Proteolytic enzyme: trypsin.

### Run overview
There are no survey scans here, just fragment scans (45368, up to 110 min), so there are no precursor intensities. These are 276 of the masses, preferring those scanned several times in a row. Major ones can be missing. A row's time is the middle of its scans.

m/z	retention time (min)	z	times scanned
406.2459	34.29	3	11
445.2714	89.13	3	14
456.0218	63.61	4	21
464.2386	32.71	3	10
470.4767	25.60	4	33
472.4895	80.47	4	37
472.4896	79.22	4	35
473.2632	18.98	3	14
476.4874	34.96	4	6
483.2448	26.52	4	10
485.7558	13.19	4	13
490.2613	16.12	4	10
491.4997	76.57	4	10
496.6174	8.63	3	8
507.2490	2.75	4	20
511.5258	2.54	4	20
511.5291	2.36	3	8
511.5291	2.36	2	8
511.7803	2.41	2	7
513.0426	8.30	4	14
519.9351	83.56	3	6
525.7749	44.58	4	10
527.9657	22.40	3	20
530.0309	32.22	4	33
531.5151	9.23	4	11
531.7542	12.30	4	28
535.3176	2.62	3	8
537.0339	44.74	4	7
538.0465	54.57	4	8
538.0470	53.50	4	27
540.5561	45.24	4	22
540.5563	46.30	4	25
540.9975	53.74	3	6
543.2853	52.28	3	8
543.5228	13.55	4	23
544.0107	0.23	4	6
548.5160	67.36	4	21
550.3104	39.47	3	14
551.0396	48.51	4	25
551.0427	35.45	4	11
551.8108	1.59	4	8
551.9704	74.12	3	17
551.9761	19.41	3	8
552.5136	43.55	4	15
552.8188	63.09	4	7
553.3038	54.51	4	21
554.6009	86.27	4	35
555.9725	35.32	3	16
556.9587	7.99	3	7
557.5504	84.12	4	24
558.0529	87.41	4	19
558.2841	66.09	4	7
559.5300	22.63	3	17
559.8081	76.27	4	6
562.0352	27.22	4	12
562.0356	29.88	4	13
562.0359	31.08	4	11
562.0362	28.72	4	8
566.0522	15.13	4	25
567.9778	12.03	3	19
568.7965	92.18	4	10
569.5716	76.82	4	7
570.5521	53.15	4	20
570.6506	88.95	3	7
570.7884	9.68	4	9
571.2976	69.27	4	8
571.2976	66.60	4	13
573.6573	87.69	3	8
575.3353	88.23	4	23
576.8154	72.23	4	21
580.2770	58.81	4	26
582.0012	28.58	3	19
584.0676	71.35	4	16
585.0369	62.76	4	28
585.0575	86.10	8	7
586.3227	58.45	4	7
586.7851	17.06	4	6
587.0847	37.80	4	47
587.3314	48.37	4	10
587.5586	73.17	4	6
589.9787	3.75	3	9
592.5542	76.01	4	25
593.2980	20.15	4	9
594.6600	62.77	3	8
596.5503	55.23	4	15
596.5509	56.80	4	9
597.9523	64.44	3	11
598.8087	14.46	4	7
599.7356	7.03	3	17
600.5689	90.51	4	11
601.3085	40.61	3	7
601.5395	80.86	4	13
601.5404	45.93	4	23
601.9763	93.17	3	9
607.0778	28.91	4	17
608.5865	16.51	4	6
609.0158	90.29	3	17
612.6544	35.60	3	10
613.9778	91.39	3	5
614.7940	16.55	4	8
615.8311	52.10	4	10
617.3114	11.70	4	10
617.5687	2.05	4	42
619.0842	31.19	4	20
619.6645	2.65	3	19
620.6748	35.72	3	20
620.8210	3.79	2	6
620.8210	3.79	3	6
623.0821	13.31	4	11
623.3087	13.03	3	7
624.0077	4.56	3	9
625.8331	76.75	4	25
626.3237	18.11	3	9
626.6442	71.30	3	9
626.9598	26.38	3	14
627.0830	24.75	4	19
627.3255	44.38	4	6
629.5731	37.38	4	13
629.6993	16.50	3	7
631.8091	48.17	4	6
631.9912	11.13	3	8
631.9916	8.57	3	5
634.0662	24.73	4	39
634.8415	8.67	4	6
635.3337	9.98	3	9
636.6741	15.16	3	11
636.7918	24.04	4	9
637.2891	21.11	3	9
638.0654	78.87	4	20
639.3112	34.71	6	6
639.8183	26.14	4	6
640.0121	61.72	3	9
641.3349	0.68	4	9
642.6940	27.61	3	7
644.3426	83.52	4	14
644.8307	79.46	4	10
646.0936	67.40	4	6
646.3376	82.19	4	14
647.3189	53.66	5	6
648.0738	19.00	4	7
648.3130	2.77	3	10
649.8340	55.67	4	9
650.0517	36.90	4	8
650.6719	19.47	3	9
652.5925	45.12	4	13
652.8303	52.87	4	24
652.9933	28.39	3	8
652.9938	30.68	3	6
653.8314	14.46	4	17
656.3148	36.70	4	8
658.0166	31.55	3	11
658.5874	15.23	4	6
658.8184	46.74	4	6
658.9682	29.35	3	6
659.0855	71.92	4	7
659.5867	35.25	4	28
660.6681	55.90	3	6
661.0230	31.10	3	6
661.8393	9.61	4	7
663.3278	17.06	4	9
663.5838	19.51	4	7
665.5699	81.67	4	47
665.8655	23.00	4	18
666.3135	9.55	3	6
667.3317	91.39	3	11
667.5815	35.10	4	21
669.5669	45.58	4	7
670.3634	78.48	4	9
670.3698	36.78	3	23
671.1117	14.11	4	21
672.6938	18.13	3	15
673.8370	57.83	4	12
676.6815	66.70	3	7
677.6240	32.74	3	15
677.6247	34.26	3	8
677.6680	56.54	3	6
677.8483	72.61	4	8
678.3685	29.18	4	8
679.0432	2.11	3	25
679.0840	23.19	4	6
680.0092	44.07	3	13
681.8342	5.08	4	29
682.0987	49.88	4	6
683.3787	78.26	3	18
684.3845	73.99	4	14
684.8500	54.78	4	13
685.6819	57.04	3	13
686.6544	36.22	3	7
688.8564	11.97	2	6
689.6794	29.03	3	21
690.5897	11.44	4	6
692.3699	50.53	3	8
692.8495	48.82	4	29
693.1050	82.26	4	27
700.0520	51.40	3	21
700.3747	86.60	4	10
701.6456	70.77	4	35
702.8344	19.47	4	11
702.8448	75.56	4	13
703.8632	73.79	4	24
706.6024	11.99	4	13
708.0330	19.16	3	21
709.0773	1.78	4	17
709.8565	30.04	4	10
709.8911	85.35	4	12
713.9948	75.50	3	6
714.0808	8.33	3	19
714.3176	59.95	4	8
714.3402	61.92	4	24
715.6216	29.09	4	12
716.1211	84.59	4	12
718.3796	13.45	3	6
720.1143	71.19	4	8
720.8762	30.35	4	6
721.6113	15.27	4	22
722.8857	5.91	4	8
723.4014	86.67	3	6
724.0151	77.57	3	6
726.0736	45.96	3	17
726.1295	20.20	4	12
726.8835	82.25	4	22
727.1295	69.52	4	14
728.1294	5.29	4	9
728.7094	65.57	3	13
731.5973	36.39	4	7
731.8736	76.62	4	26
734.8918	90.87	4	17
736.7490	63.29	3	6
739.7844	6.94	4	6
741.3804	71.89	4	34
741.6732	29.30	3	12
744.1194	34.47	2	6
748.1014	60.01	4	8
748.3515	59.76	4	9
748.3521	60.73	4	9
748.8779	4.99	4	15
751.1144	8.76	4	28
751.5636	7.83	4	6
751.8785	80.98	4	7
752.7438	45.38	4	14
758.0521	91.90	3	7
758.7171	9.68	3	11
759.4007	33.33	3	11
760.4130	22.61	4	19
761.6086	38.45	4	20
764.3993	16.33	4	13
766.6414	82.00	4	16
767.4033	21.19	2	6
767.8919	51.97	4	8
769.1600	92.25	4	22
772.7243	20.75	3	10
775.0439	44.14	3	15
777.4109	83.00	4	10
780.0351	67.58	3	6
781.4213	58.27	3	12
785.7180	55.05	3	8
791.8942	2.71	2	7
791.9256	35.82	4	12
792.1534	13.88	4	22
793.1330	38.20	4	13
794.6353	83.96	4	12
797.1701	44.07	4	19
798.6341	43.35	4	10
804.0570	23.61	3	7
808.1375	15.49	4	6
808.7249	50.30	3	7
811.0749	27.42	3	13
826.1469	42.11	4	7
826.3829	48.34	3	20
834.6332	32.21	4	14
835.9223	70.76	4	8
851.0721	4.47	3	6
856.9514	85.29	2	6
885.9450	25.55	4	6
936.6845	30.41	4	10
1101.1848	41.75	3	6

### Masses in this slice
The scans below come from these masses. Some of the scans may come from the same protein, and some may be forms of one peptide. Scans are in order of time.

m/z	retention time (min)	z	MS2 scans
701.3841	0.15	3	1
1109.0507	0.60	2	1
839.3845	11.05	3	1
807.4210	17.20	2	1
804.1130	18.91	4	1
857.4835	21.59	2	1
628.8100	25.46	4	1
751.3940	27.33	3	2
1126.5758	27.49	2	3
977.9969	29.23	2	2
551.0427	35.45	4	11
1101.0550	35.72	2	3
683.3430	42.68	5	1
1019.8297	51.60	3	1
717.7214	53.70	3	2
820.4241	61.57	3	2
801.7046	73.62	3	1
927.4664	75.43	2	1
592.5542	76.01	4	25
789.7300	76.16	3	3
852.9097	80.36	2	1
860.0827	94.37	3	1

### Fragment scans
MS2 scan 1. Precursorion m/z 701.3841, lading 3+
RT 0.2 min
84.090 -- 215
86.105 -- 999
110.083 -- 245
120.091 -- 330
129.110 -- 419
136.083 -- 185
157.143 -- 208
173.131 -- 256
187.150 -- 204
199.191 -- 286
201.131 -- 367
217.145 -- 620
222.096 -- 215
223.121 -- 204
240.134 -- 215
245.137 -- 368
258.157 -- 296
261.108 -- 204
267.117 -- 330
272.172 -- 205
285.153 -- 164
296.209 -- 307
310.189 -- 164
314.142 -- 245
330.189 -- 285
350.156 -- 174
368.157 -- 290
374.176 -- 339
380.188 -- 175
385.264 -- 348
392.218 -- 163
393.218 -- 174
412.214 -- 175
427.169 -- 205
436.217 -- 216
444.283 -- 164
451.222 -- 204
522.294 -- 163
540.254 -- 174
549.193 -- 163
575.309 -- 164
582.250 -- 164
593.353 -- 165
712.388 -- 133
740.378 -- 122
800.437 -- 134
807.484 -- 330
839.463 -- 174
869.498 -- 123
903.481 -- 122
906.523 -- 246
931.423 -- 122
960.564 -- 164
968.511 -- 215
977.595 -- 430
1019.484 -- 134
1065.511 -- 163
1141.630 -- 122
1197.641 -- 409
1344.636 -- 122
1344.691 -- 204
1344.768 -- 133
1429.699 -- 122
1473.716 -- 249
Annotated peaks: 385.26 = y(3), 522.29 = y(4), 593.35 = y(5), 807.48 = y(7), 906.52 = y(8), 977.60 = y(9), 1197.64 = y(11), 1344.77 = y(12), 201.13 = b(2), 960.56 = y(9)-NH3, 740.38 = b(7)-H2O, 173.13 = a(2), 368.16 = int. FGY, 374.18 = int. PFE
Suggested sequence: ISLAPFEFGYAVTLAHPIR (99%)

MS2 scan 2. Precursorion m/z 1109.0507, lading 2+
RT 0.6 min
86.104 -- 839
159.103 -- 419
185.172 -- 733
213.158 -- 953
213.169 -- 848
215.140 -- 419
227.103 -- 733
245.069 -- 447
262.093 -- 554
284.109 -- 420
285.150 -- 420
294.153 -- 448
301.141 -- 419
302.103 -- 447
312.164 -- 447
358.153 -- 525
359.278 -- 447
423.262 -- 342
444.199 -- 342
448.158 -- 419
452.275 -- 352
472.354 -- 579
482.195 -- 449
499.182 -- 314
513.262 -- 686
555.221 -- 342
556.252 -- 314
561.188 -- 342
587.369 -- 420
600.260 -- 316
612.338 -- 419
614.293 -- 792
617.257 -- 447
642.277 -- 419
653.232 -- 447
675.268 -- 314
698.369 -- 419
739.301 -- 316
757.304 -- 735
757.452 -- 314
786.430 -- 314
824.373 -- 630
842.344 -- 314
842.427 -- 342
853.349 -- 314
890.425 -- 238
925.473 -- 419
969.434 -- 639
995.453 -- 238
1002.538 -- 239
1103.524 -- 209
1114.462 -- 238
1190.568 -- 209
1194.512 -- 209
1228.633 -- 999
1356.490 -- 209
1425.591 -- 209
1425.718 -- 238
Annotated peaks: 359.28 = y(3), 472.35 = y(4), 587.37 = y(5), 757.45 = y(7), 1002.54 = y(9), 1228.63 = y(11), 213.16 = b(2), 842.43 = b(7), 1425.72 = y(13)-CH4SO, 925.47 = b(8)-CH4SO
Suggested sequence: VLITDWNM(ox)PEMNGLDLVIK (90%)

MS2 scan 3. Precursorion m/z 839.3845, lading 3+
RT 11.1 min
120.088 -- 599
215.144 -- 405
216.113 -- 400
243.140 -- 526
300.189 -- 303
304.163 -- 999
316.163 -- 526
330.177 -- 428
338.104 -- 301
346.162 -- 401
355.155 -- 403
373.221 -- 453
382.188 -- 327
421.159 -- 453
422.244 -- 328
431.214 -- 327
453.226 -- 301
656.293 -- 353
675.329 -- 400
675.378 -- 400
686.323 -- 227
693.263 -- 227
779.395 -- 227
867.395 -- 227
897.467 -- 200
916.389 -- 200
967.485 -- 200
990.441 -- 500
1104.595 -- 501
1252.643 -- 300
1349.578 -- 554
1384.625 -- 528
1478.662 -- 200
Annotated peaks: 304.16 = y(2), 675.33 = y(6), 990.44 = y(9), 1349.58 = y(12), 1478.66 = y(13)-H2O, 453.23 = b(4)-H2O
Suggested sequence: LLEDEGFESFMIDSLDGAQDER (60%)

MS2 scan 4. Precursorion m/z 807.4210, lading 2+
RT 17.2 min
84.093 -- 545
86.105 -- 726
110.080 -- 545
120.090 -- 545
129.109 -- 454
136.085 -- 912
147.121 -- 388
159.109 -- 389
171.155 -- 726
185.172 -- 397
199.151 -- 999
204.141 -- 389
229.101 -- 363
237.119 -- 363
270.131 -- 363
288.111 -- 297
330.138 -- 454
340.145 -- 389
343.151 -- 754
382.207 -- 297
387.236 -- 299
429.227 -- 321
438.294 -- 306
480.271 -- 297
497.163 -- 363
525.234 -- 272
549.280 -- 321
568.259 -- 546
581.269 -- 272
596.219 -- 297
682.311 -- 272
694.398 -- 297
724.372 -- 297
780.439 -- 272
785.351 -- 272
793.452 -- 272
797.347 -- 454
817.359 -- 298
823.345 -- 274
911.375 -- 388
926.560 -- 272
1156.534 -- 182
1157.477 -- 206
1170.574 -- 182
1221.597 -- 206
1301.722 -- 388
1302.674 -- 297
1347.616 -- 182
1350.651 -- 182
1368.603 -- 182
Annotated peaks: none made
Suggested sequence: unknown

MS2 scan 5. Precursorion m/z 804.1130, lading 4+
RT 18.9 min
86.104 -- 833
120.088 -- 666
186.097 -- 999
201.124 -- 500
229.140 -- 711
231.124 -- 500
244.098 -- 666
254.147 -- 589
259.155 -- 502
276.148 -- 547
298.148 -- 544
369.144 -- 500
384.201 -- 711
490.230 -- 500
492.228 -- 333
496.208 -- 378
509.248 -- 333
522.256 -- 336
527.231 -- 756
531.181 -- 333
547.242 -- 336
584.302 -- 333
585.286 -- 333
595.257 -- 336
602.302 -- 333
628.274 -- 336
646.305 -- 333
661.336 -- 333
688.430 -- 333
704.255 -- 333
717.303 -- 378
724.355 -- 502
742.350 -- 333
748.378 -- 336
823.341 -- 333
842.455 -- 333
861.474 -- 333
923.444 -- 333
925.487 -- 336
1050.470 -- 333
Annotated peaks: none made
Suggested sequence: not identified

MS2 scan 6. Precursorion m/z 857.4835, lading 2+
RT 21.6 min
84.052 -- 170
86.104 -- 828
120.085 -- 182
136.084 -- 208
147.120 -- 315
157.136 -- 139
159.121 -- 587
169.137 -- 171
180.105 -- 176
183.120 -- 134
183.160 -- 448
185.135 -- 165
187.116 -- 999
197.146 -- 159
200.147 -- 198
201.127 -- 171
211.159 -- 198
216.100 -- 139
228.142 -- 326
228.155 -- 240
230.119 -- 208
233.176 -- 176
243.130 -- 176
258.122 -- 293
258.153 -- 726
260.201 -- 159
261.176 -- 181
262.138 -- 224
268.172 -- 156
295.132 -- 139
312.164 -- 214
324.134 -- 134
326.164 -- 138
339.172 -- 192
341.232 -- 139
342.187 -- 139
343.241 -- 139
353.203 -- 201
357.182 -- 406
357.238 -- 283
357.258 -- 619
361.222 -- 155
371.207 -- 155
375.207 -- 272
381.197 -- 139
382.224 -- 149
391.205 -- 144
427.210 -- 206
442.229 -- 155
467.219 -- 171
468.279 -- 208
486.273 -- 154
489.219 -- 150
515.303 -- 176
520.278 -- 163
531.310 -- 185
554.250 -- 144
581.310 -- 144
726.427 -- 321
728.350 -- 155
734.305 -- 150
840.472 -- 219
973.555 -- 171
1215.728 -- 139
Annotated peaks: 147.12 = y(1), 260.20 = y(2), 357.26 = y(3), 973.56 = y(8), 1215.73 = y(10), 187.12 = b(2), 258.15 = b(3), 468.28 = y(4)-H2O, 159.12 = a(2), 120.09 = Imm-F
Suggested sequence: SVAIQEINLFLEPLK (85%)

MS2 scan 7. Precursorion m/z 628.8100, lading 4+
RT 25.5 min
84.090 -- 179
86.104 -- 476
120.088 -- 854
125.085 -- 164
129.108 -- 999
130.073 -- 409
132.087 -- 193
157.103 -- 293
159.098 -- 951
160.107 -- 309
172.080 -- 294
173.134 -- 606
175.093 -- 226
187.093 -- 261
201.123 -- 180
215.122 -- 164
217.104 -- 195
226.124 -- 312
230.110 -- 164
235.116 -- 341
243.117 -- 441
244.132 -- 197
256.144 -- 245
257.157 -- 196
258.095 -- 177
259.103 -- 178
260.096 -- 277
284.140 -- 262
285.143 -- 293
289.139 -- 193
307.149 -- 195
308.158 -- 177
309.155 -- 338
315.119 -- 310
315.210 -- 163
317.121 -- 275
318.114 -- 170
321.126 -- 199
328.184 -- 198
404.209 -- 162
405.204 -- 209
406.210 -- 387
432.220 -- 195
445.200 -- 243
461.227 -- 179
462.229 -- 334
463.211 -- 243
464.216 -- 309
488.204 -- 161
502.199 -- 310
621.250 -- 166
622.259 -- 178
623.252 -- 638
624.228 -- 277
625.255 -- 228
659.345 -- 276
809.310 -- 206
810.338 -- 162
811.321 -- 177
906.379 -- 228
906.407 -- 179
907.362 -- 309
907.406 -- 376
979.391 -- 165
Annotated peaks: 432.22 = y(3), 659.35 = y(5), 243.12 = b(3), 215.12 = a(3)
Suggested sequence: NGALISMENGEATAFSLFNIQER (60%)

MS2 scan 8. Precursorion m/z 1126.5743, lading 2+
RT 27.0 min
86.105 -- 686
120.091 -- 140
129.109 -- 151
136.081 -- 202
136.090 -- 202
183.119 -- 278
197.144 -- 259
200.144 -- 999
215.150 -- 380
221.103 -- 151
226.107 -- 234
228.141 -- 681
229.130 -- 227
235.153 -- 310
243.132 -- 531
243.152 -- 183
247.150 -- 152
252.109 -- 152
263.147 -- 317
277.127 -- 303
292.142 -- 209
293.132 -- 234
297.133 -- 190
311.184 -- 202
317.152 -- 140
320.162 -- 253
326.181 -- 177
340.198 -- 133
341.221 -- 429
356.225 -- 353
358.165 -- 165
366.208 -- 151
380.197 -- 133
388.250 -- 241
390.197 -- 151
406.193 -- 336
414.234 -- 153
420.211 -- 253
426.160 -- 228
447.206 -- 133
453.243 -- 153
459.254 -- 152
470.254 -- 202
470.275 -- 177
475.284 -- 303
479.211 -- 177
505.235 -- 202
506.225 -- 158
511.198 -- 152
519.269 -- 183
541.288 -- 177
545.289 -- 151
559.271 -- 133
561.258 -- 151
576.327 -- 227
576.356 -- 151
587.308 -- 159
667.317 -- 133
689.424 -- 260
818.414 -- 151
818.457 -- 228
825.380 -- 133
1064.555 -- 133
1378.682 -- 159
Annotated peaks: 388.25 = y(4), 475.28 = y(5), 576.33 = y(6), 689.42 = y(7), 818.46 = y(8), 1064.56 = y(10), 1378.68 = y(13), 228.14 = b(2), 341.22 = b(3), 470.25 = b(4), 453.24 = b(4)-NH3, 200.14 = a(2), 406.19 = int. ELY
Suggested sequence: NILELYQNAEFVEITSAGLK (90%)

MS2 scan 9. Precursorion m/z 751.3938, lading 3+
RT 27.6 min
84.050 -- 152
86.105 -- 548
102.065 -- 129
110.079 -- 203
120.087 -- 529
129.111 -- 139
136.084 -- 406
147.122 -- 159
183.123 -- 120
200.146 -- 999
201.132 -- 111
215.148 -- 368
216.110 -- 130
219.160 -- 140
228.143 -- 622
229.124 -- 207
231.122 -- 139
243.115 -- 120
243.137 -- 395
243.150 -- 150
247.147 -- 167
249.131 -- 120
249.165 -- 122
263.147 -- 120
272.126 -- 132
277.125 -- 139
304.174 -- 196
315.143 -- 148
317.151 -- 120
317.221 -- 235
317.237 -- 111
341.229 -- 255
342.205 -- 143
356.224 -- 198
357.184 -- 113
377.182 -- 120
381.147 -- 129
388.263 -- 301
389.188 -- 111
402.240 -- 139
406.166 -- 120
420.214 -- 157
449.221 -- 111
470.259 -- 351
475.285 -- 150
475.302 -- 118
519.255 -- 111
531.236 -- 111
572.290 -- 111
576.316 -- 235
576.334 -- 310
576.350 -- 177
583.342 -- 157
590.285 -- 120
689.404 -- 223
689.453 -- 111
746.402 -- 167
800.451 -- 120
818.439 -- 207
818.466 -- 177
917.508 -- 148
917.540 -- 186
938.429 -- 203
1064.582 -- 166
The same neutral mass as scan 8, in a different charge state. Shared peaks include scan 8's b(2), b(3), b(4), y(5), y(6) and y(8).
Annotated peaks: 317.22 = y(3), 388.26 = y(4), 475.29 = y(5), 576.33 = y(6), 689.40 = y(7), 818.47 = y(8), 917.54 = y(9), 1064.58 = y(10), 228.14 = b(2), 341.23 = b(3), 470.26 = b(4), 583.34 = b(5), 746.40 = b(6), 800.45 = y(8)-H2O, 200.15 = a(2), 317.15 = int. TSAG, 342.21 = int. VEI, 356.22 = int. ILE, 406.17 = int. YQN, 519.26 = int. LYQN
Suggested sequence: NILELYQNAEFVEITSAGLK (99%)

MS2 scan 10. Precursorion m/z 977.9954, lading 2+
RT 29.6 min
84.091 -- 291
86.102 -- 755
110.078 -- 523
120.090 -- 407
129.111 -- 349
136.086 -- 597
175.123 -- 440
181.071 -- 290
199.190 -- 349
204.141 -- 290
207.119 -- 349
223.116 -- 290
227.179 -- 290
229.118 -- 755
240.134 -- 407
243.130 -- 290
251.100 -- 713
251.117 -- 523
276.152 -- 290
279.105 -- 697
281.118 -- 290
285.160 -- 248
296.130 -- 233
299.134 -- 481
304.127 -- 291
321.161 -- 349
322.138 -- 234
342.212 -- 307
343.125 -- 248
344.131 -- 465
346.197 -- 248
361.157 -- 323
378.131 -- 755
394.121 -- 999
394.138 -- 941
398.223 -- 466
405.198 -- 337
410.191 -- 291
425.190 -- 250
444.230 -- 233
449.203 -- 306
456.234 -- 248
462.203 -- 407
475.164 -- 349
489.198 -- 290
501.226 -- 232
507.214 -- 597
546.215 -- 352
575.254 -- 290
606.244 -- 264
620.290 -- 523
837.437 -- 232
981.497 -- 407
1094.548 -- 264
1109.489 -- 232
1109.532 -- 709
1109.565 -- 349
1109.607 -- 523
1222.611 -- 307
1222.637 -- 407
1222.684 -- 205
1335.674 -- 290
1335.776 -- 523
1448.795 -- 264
Annotated peaks: 175.12 = y(1), 981.50 = y(8), 1109.57 = y(10), 1222.64 = y(11), 1335.78 = y(12), 1448.80 = y(13), 279.11 = b(2), 394.12 = b(3), 507.21 = b(4), 620.29 = b(5), 321.16 = y(2)-NH3, 489.20 = b(4)-H2O, 251.10 = a(2), 129.11 = Imm-R
Suggested sequence: DYDLLLIGASESNLLYR (99%)

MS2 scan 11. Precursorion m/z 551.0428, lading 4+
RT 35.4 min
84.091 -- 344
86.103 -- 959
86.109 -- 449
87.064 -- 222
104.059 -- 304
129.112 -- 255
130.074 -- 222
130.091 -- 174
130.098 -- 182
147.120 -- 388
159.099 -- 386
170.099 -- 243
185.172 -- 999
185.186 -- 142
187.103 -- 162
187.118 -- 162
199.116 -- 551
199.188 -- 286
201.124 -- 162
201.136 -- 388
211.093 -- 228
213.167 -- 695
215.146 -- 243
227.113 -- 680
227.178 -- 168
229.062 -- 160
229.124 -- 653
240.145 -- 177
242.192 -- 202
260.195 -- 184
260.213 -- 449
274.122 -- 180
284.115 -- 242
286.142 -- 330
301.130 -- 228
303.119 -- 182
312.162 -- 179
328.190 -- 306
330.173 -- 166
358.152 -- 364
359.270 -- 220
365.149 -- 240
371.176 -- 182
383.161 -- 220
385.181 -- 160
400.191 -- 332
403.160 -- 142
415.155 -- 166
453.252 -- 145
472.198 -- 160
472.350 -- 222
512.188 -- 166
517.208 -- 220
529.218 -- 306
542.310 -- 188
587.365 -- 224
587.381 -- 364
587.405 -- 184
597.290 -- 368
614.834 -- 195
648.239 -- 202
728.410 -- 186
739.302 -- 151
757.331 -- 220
Compared with scan 2, the neutral mass is about 15.94 Da lighter. Shared peaks include that scan's y(3), y(4) and y(5).
Annotated peaks: 260.20 = y(2), 359.27 = y(3), 472.35 = y(4), 587.38 = y(5), 614.83 = y(11)^2+, 213.17 = b(2), 542.31 = b(5), 728.41 = b(6), 130.09 = y(1)-NH3, 242.19 = y(2)-H2O, 185.17 = a(2)
Suggested sequence: VLITDWNMPEMNGLDLVIK (90%)

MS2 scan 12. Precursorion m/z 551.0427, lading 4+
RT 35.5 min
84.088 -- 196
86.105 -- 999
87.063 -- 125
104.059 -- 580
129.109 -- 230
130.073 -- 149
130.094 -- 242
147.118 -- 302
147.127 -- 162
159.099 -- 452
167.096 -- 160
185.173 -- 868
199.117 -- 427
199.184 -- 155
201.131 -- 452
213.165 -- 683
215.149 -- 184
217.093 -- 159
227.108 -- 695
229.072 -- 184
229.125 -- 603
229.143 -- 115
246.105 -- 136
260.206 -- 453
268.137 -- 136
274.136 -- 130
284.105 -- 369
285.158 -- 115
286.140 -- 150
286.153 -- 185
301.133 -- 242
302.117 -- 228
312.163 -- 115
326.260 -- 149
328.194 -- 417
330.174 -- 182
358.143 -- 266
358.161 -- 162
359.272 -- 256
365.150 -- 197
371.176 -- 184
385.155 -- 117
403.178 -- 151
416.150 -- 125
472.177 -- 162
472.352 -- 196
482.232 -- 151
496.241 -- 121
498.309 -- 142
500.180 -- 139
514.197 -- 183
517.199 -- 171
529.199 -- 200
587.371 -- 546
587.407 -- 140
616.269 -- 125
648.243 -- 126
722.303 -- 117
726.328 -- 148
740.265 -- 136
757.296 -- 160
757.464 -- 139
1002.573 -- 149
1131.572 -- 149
Same precursor as scan 11 and at about the same time. Shared peaks include scan 11's b(2), y(3), y(4) and y(5).
Annotated peaks: 147.12 = y(1), 260.21 = y(2), 359.27 = y(3), 472.35 = y(4), 587.37 = y(5), 757.46 = y(7), 1002.57 = y(9), 1131.57 = y(10), 213.17 = b(2), 185.17 = a(2)
Suggested sequence: VLITDWNMPEMNGLDLVIK (99%)

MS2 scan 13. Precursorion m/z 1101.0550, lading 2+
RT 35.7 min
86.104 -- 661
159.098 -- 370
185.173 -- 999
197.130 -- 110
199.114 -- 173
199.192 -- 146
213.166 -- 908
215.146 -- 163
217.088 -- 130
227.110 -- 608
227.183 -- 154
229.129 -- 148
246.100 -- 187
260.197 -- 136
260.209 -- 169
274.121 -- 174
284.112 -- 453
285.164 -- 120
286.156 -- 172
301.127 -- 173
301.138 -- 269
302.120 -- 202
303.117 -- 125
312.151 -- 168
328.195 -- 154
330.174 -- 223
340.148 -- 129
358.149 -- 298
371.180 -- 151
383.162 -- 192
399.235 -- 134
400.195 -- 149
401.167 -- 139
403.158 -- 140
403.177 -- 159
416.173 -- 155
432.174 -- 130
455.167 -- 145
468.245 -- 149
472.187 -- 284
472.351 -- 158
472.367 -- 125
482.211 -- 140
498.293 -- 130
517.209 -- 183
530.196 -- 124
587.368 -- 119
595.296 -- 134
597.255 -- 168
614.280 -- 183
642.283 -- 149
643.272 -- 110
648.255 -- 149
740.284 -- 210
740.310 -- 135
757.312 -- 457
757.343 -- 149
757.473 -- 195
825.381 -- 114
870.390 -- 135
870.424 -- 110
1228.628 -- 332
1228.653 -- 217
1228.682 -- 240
The same neutral mass as scan 12, in a different charge state and at about the same time. Shared peaks include scan 12's b(2), y(4), y(5) and y(7).
Annotated peaks: 260.20 = y(2), 472.35 = y(4), 587.37 = y(5), 757.47 = y(7), 1228.65 = y(11), 213.17 = b(2), 825.38 = b(7)-NH3
Suggested sequence: VLITDWNMPEMNGLDLVIK (90%)

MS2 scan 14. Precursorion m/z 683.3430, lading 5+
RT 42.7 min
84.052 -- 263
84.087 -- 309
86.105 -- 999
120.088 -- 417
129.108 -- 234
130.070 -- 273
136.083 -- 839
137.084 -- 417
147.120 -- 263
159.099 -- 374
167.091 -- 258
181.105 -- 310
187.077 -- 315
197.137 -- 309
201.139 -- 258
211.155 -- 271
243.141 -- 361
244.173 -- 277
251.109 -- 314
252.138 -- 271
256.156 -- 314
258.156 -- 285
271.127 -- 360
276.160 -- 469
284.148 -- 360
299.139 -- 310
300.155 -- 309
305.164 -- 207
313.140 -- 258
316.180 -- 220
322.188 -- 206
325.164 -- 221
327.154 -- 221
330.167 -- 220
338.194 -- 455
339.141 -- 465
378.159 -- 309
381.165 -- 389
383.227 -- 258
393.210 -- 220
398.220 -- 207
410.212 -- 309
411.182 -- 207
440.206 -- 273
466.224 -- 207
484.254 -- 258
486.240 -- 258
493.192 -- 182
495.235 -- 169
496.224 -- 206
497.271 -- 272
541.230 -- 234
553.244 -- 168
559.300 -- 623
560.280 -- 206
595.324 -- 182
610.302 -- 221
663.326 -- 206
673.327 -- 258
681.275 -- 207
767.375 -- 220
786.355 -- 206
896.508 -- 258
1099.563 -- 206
Annotated peaks: 276.16 = y(2), 559.30 = y(4), 378.16 = b(3), 541.23 = b(4), 130.07 = y(2)-NH3^2+, 681.28 = b(6)-H2O
Suggested sequence: VDYYGTPTVLNQVGSVMSLDATTLQISPWEK (60%)

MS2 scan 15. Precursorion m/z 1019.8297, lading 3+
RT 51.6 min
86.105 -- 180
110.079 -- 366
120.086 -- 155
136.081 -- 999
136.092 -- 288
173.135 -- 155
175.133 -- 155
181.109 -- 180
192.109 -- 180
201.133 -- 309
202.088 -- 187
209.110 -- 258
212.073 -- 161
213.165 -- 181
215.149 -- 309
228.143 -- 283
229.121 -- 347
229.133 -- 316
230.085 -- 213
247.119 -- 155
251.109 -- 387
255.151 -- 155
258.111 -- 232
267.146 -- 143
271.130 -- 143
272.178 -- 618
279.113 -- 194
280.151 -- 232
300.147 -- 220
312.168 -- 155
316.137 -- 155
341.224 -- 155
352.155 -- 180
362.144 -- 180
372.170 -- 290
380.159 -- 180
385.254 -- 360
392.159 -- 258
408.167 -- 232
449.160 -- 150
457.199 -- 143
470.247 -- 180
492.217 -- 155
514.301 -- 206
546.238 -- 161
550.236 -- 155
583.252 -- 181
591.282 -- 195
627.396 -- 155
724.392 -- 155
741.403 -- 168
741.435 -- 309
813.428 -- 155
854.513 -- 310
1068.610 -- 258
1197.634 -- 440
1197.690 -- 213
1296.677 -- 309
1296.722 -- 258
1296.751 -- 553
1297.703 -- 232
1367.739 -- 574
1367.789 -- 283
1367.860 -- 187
Annotated peaks: none made
Suggested sequence: unidentified

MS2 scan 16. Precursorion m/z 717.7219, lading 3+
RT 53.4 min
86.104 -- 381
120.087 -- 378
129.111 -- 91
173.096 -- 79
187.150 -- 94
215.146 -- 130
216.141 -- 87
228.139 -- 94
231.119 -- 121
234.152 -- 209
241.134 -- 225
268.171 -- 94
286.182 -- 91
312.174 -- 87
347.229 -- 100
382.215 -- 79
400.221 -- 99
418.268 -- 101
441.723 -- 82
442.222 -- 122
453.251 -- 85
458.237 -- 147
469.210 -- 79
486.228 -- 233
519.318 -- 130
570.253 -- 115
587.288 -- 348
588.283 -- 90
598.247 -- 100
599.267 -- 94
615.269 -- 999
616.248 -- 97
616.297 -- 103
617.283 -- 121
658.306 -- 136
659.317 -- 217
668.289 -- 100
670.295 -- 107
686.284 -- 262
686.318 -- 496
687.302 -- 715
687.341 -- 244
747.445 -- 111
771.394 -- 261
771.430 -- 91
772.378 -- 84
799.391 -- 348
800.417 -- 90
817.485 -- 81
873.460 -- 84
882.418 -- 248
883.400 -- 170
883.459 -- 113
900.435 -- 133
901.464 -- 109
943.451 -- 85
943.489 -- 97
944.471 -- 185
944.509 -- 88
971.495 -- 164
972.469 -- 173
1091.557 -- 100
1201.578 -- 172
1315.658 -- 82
Annotated peaks: none made
Suggested sequence: none found

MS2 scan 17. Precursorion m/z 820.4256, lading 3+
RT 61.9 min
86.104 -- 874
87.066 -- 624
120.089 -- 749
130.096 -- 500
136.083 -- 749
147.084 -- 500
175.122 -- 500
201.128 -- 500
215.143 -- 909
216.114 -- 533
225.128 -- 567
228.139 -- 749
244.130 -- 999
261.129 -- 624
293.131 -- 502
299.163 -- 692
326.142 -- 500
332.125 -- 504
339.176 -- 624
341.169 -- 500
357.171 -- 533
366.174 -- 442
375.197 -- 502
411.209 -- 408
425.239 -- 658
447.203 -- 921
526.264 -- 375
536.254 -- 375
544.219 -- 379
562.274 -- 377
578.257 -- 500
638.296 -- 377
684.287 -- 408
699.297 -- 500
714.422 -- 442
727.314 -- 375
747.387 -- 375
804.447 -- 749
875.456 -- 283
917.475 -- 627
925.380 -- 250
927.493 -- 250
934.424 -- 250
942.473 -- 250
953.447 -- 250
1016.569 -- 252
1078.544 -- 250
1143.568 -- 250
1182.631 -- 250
Annotated peaks: none made
Suggested sequence: none found

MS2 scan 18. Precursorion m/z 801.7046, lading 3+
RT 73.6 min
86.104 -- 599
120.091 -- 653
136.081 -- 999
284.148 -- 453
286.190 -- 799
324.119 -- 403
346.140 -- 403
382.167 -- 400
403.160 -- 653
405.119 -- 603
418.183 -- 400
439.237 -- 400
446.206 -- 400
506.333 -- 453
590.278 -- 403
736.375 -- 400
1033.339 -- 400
Annotated peaks: none made
Suggested sequence: no peptide assigned

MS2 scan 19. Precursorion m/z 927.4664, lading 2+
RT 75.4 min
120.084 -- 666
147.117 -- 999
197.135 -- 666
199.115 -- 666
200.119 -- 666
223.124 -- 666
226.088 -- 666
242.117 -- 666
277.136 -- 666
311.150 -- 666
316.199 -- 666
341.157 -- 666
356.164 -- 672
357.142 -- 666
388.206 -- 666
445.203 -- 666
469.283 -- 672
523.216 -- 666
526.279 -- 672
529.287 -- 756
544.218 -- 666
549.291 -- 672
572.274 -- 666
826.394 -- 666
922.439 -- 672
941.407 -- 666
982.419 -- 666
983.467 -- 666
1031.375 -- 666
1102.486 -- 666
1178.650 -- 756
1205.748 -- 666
Annotated peaks: none made
Suggested sequence: unassigned

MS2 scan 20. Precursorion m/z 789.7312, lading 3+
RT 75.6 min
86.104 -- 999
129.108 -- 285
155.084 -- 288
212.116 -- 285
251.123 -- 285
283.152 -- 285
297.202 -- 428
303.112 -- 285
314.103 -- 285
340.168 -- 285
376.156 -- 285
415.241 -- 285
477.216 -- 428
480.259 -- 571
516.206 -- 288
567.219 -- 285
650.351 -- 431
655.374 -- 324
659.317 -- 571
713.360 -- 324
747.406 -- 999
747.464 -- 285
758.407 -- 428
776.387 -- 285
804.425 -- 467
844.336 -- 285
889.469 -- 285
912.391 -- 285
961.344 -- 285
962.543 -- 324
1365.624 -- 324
Annotated peaks: 480.26 = y(4), 650.35 = y(6), 747.41 = y(7), 804.43 = y(8), 1365.62 = y(13), 477.22 = b(4), 776.39 = b(7), 889.47 = b(8), 659.32 = b(6)-H2O, 129.11 = Imm-R
Suggested sequence: TPFMLSVLLTSDEEGPGIFGTR (90%)

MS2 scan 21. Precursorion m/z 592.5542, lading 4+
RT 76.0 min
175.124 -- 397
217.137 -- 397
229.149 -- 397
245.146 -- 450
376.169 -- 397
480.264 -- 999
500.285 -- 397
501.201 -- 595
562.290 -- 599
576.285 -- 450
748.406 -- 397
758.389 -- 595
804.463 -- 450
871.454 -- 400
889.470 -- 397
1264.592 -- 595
Annotated peaks: 175.12 = y(1), 480.26 = y(4), 804.46 = y(8), 1264.59 = y(12), 889.47 = b(8), 758.39 = b(7)-H2O, 871.45 = b(8)-H2O, 376.17 = int. PFM, 576.29 = int. PFMLS
Suggested sequence: TPFMLSVLLTSDEEGPGIFGTR (60%)

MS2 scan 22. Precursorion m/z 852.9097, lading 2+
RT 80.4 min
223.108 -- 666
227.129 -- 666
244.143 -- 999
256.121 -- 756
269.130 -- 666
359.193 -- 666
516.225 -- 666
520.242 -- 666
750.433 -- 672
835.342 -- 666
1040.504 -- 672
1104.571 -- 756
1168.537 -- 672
Annotated peaks: 750.43 = y(6), 520.24 = b(4), 1168.54 = b(10)
Suggested sequence: QYEVSNYARGYQVK (60%)

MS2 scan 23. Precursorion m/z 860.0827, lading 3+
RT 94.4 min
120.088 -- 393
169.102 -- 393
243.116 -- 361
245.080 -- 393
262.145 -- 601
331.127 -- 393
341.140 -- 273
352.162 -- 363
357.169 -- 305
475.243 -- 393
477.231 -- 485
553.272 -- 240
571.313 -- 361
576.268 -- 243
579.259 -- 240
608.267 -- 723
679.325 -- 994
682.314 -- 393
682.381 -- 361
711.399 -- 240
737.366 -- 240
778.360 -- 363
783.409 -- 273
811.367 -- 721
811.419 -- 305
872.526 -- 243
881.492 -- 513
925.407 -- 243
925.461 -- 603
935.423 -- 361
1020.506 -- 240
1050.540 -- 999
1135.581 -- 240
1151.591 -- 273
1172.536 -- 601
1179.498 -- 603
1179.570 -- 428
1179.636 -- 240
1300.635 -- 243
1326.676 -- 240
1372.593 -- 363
Annotated peaks: 262.15 = y(2), 477.23 = y(5), 608.27 = y(6), 679.33 = y(7), 778.36 = y(8), 925.46 = y(9), 1300.64 = y(12), 169.10 = b(2), 737.37 = b(7), 1050.54 = b(10), 1179.57 = b(11), 1020.51 = y(10)-H2O, 1135.58 = y(11)-H2O, 1151.59 = a(11), 331.13 = int. GASD
Suggested sequence: PAAEPDRVVDEVFDLFVAMGASDK (90%)

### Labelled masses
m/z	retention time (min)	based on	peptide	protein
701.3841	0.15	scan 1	ISLAPFEFGYAVTLAHPIR	rpoA
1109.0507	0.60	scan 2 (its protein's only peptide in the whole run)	VLITDWNM(ox)PEMNGLDLVIK	a variant or close relative of cheY1 (rests on one peptide)
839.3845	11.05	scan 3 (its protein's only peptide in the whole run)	LLEDEGFESFMIDSLDGAQDER (uncertain)	a variant or close relative of ppnK, if the peptide is right (rests on one peptide)
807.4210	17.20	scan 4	unknown	-
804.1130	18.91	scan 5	unknown	-
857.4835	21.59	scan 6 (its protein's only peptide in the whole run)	SVAIQEINLFLEPLK	site-specific DNA-methyltransferase (adenine-specific) (A0AAD1DCP1) (rests on one peptide)
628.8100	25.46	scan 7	NGALISMENGEATAFSLFNIQER (uncertain)	bipA, if the peptide is right
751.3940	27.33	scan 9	NILELYQNAEFVEITSAGLK	guaB
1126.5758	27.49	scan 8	NILELYQNAEFVEITSAGLK	guaB
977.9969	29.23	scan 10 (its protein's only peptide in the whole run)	DYDLLLIGASESNLLYR	HP_0031 (rests on one peptide)
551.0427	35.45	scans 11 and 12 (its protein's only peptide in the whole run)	VLITDWNMPEMNGLDLVIK	a variant or close relative of cheY1 (rests on one peptide)
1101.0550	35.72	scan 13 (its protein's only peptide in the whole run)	VLITDWNMPEMNGLDLVIK	a variant or close relative of cheY1 (rests on one peptide)
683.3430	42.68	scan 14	VDYYGTPTVLNQVGSVMSLDATTLQISPWEK (uncertain)	a variant or close relative of frr, if the peptide is right
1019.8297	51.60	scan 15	unknown	-
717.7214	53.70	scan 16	unknown	-
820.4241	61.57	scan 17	unknown	-
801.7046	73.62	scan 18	unknown	-
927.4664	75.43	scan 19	unknown	-
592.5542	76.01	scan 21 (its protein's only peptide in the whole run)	TPFMLSVLLTSDEEGPGIFGTR (uncertain)	dapE, if the peptide is right (rests on one peptide)
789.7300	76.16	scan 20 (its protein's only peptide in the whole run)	TPFMLSVLLTSDEEGPGIFGTR	dapE (rests on one peptide)
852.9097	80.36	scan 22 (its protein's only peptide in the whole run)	QYEVSNYARGYQVK (uncertain)	a variant or close relative of Heme chaperone HemW (A0AAE7P709), if the peptide is right (rests on one peptide)
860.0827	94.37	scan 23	PAAEPDRVVDEVFDLFVAMGASDK	bipA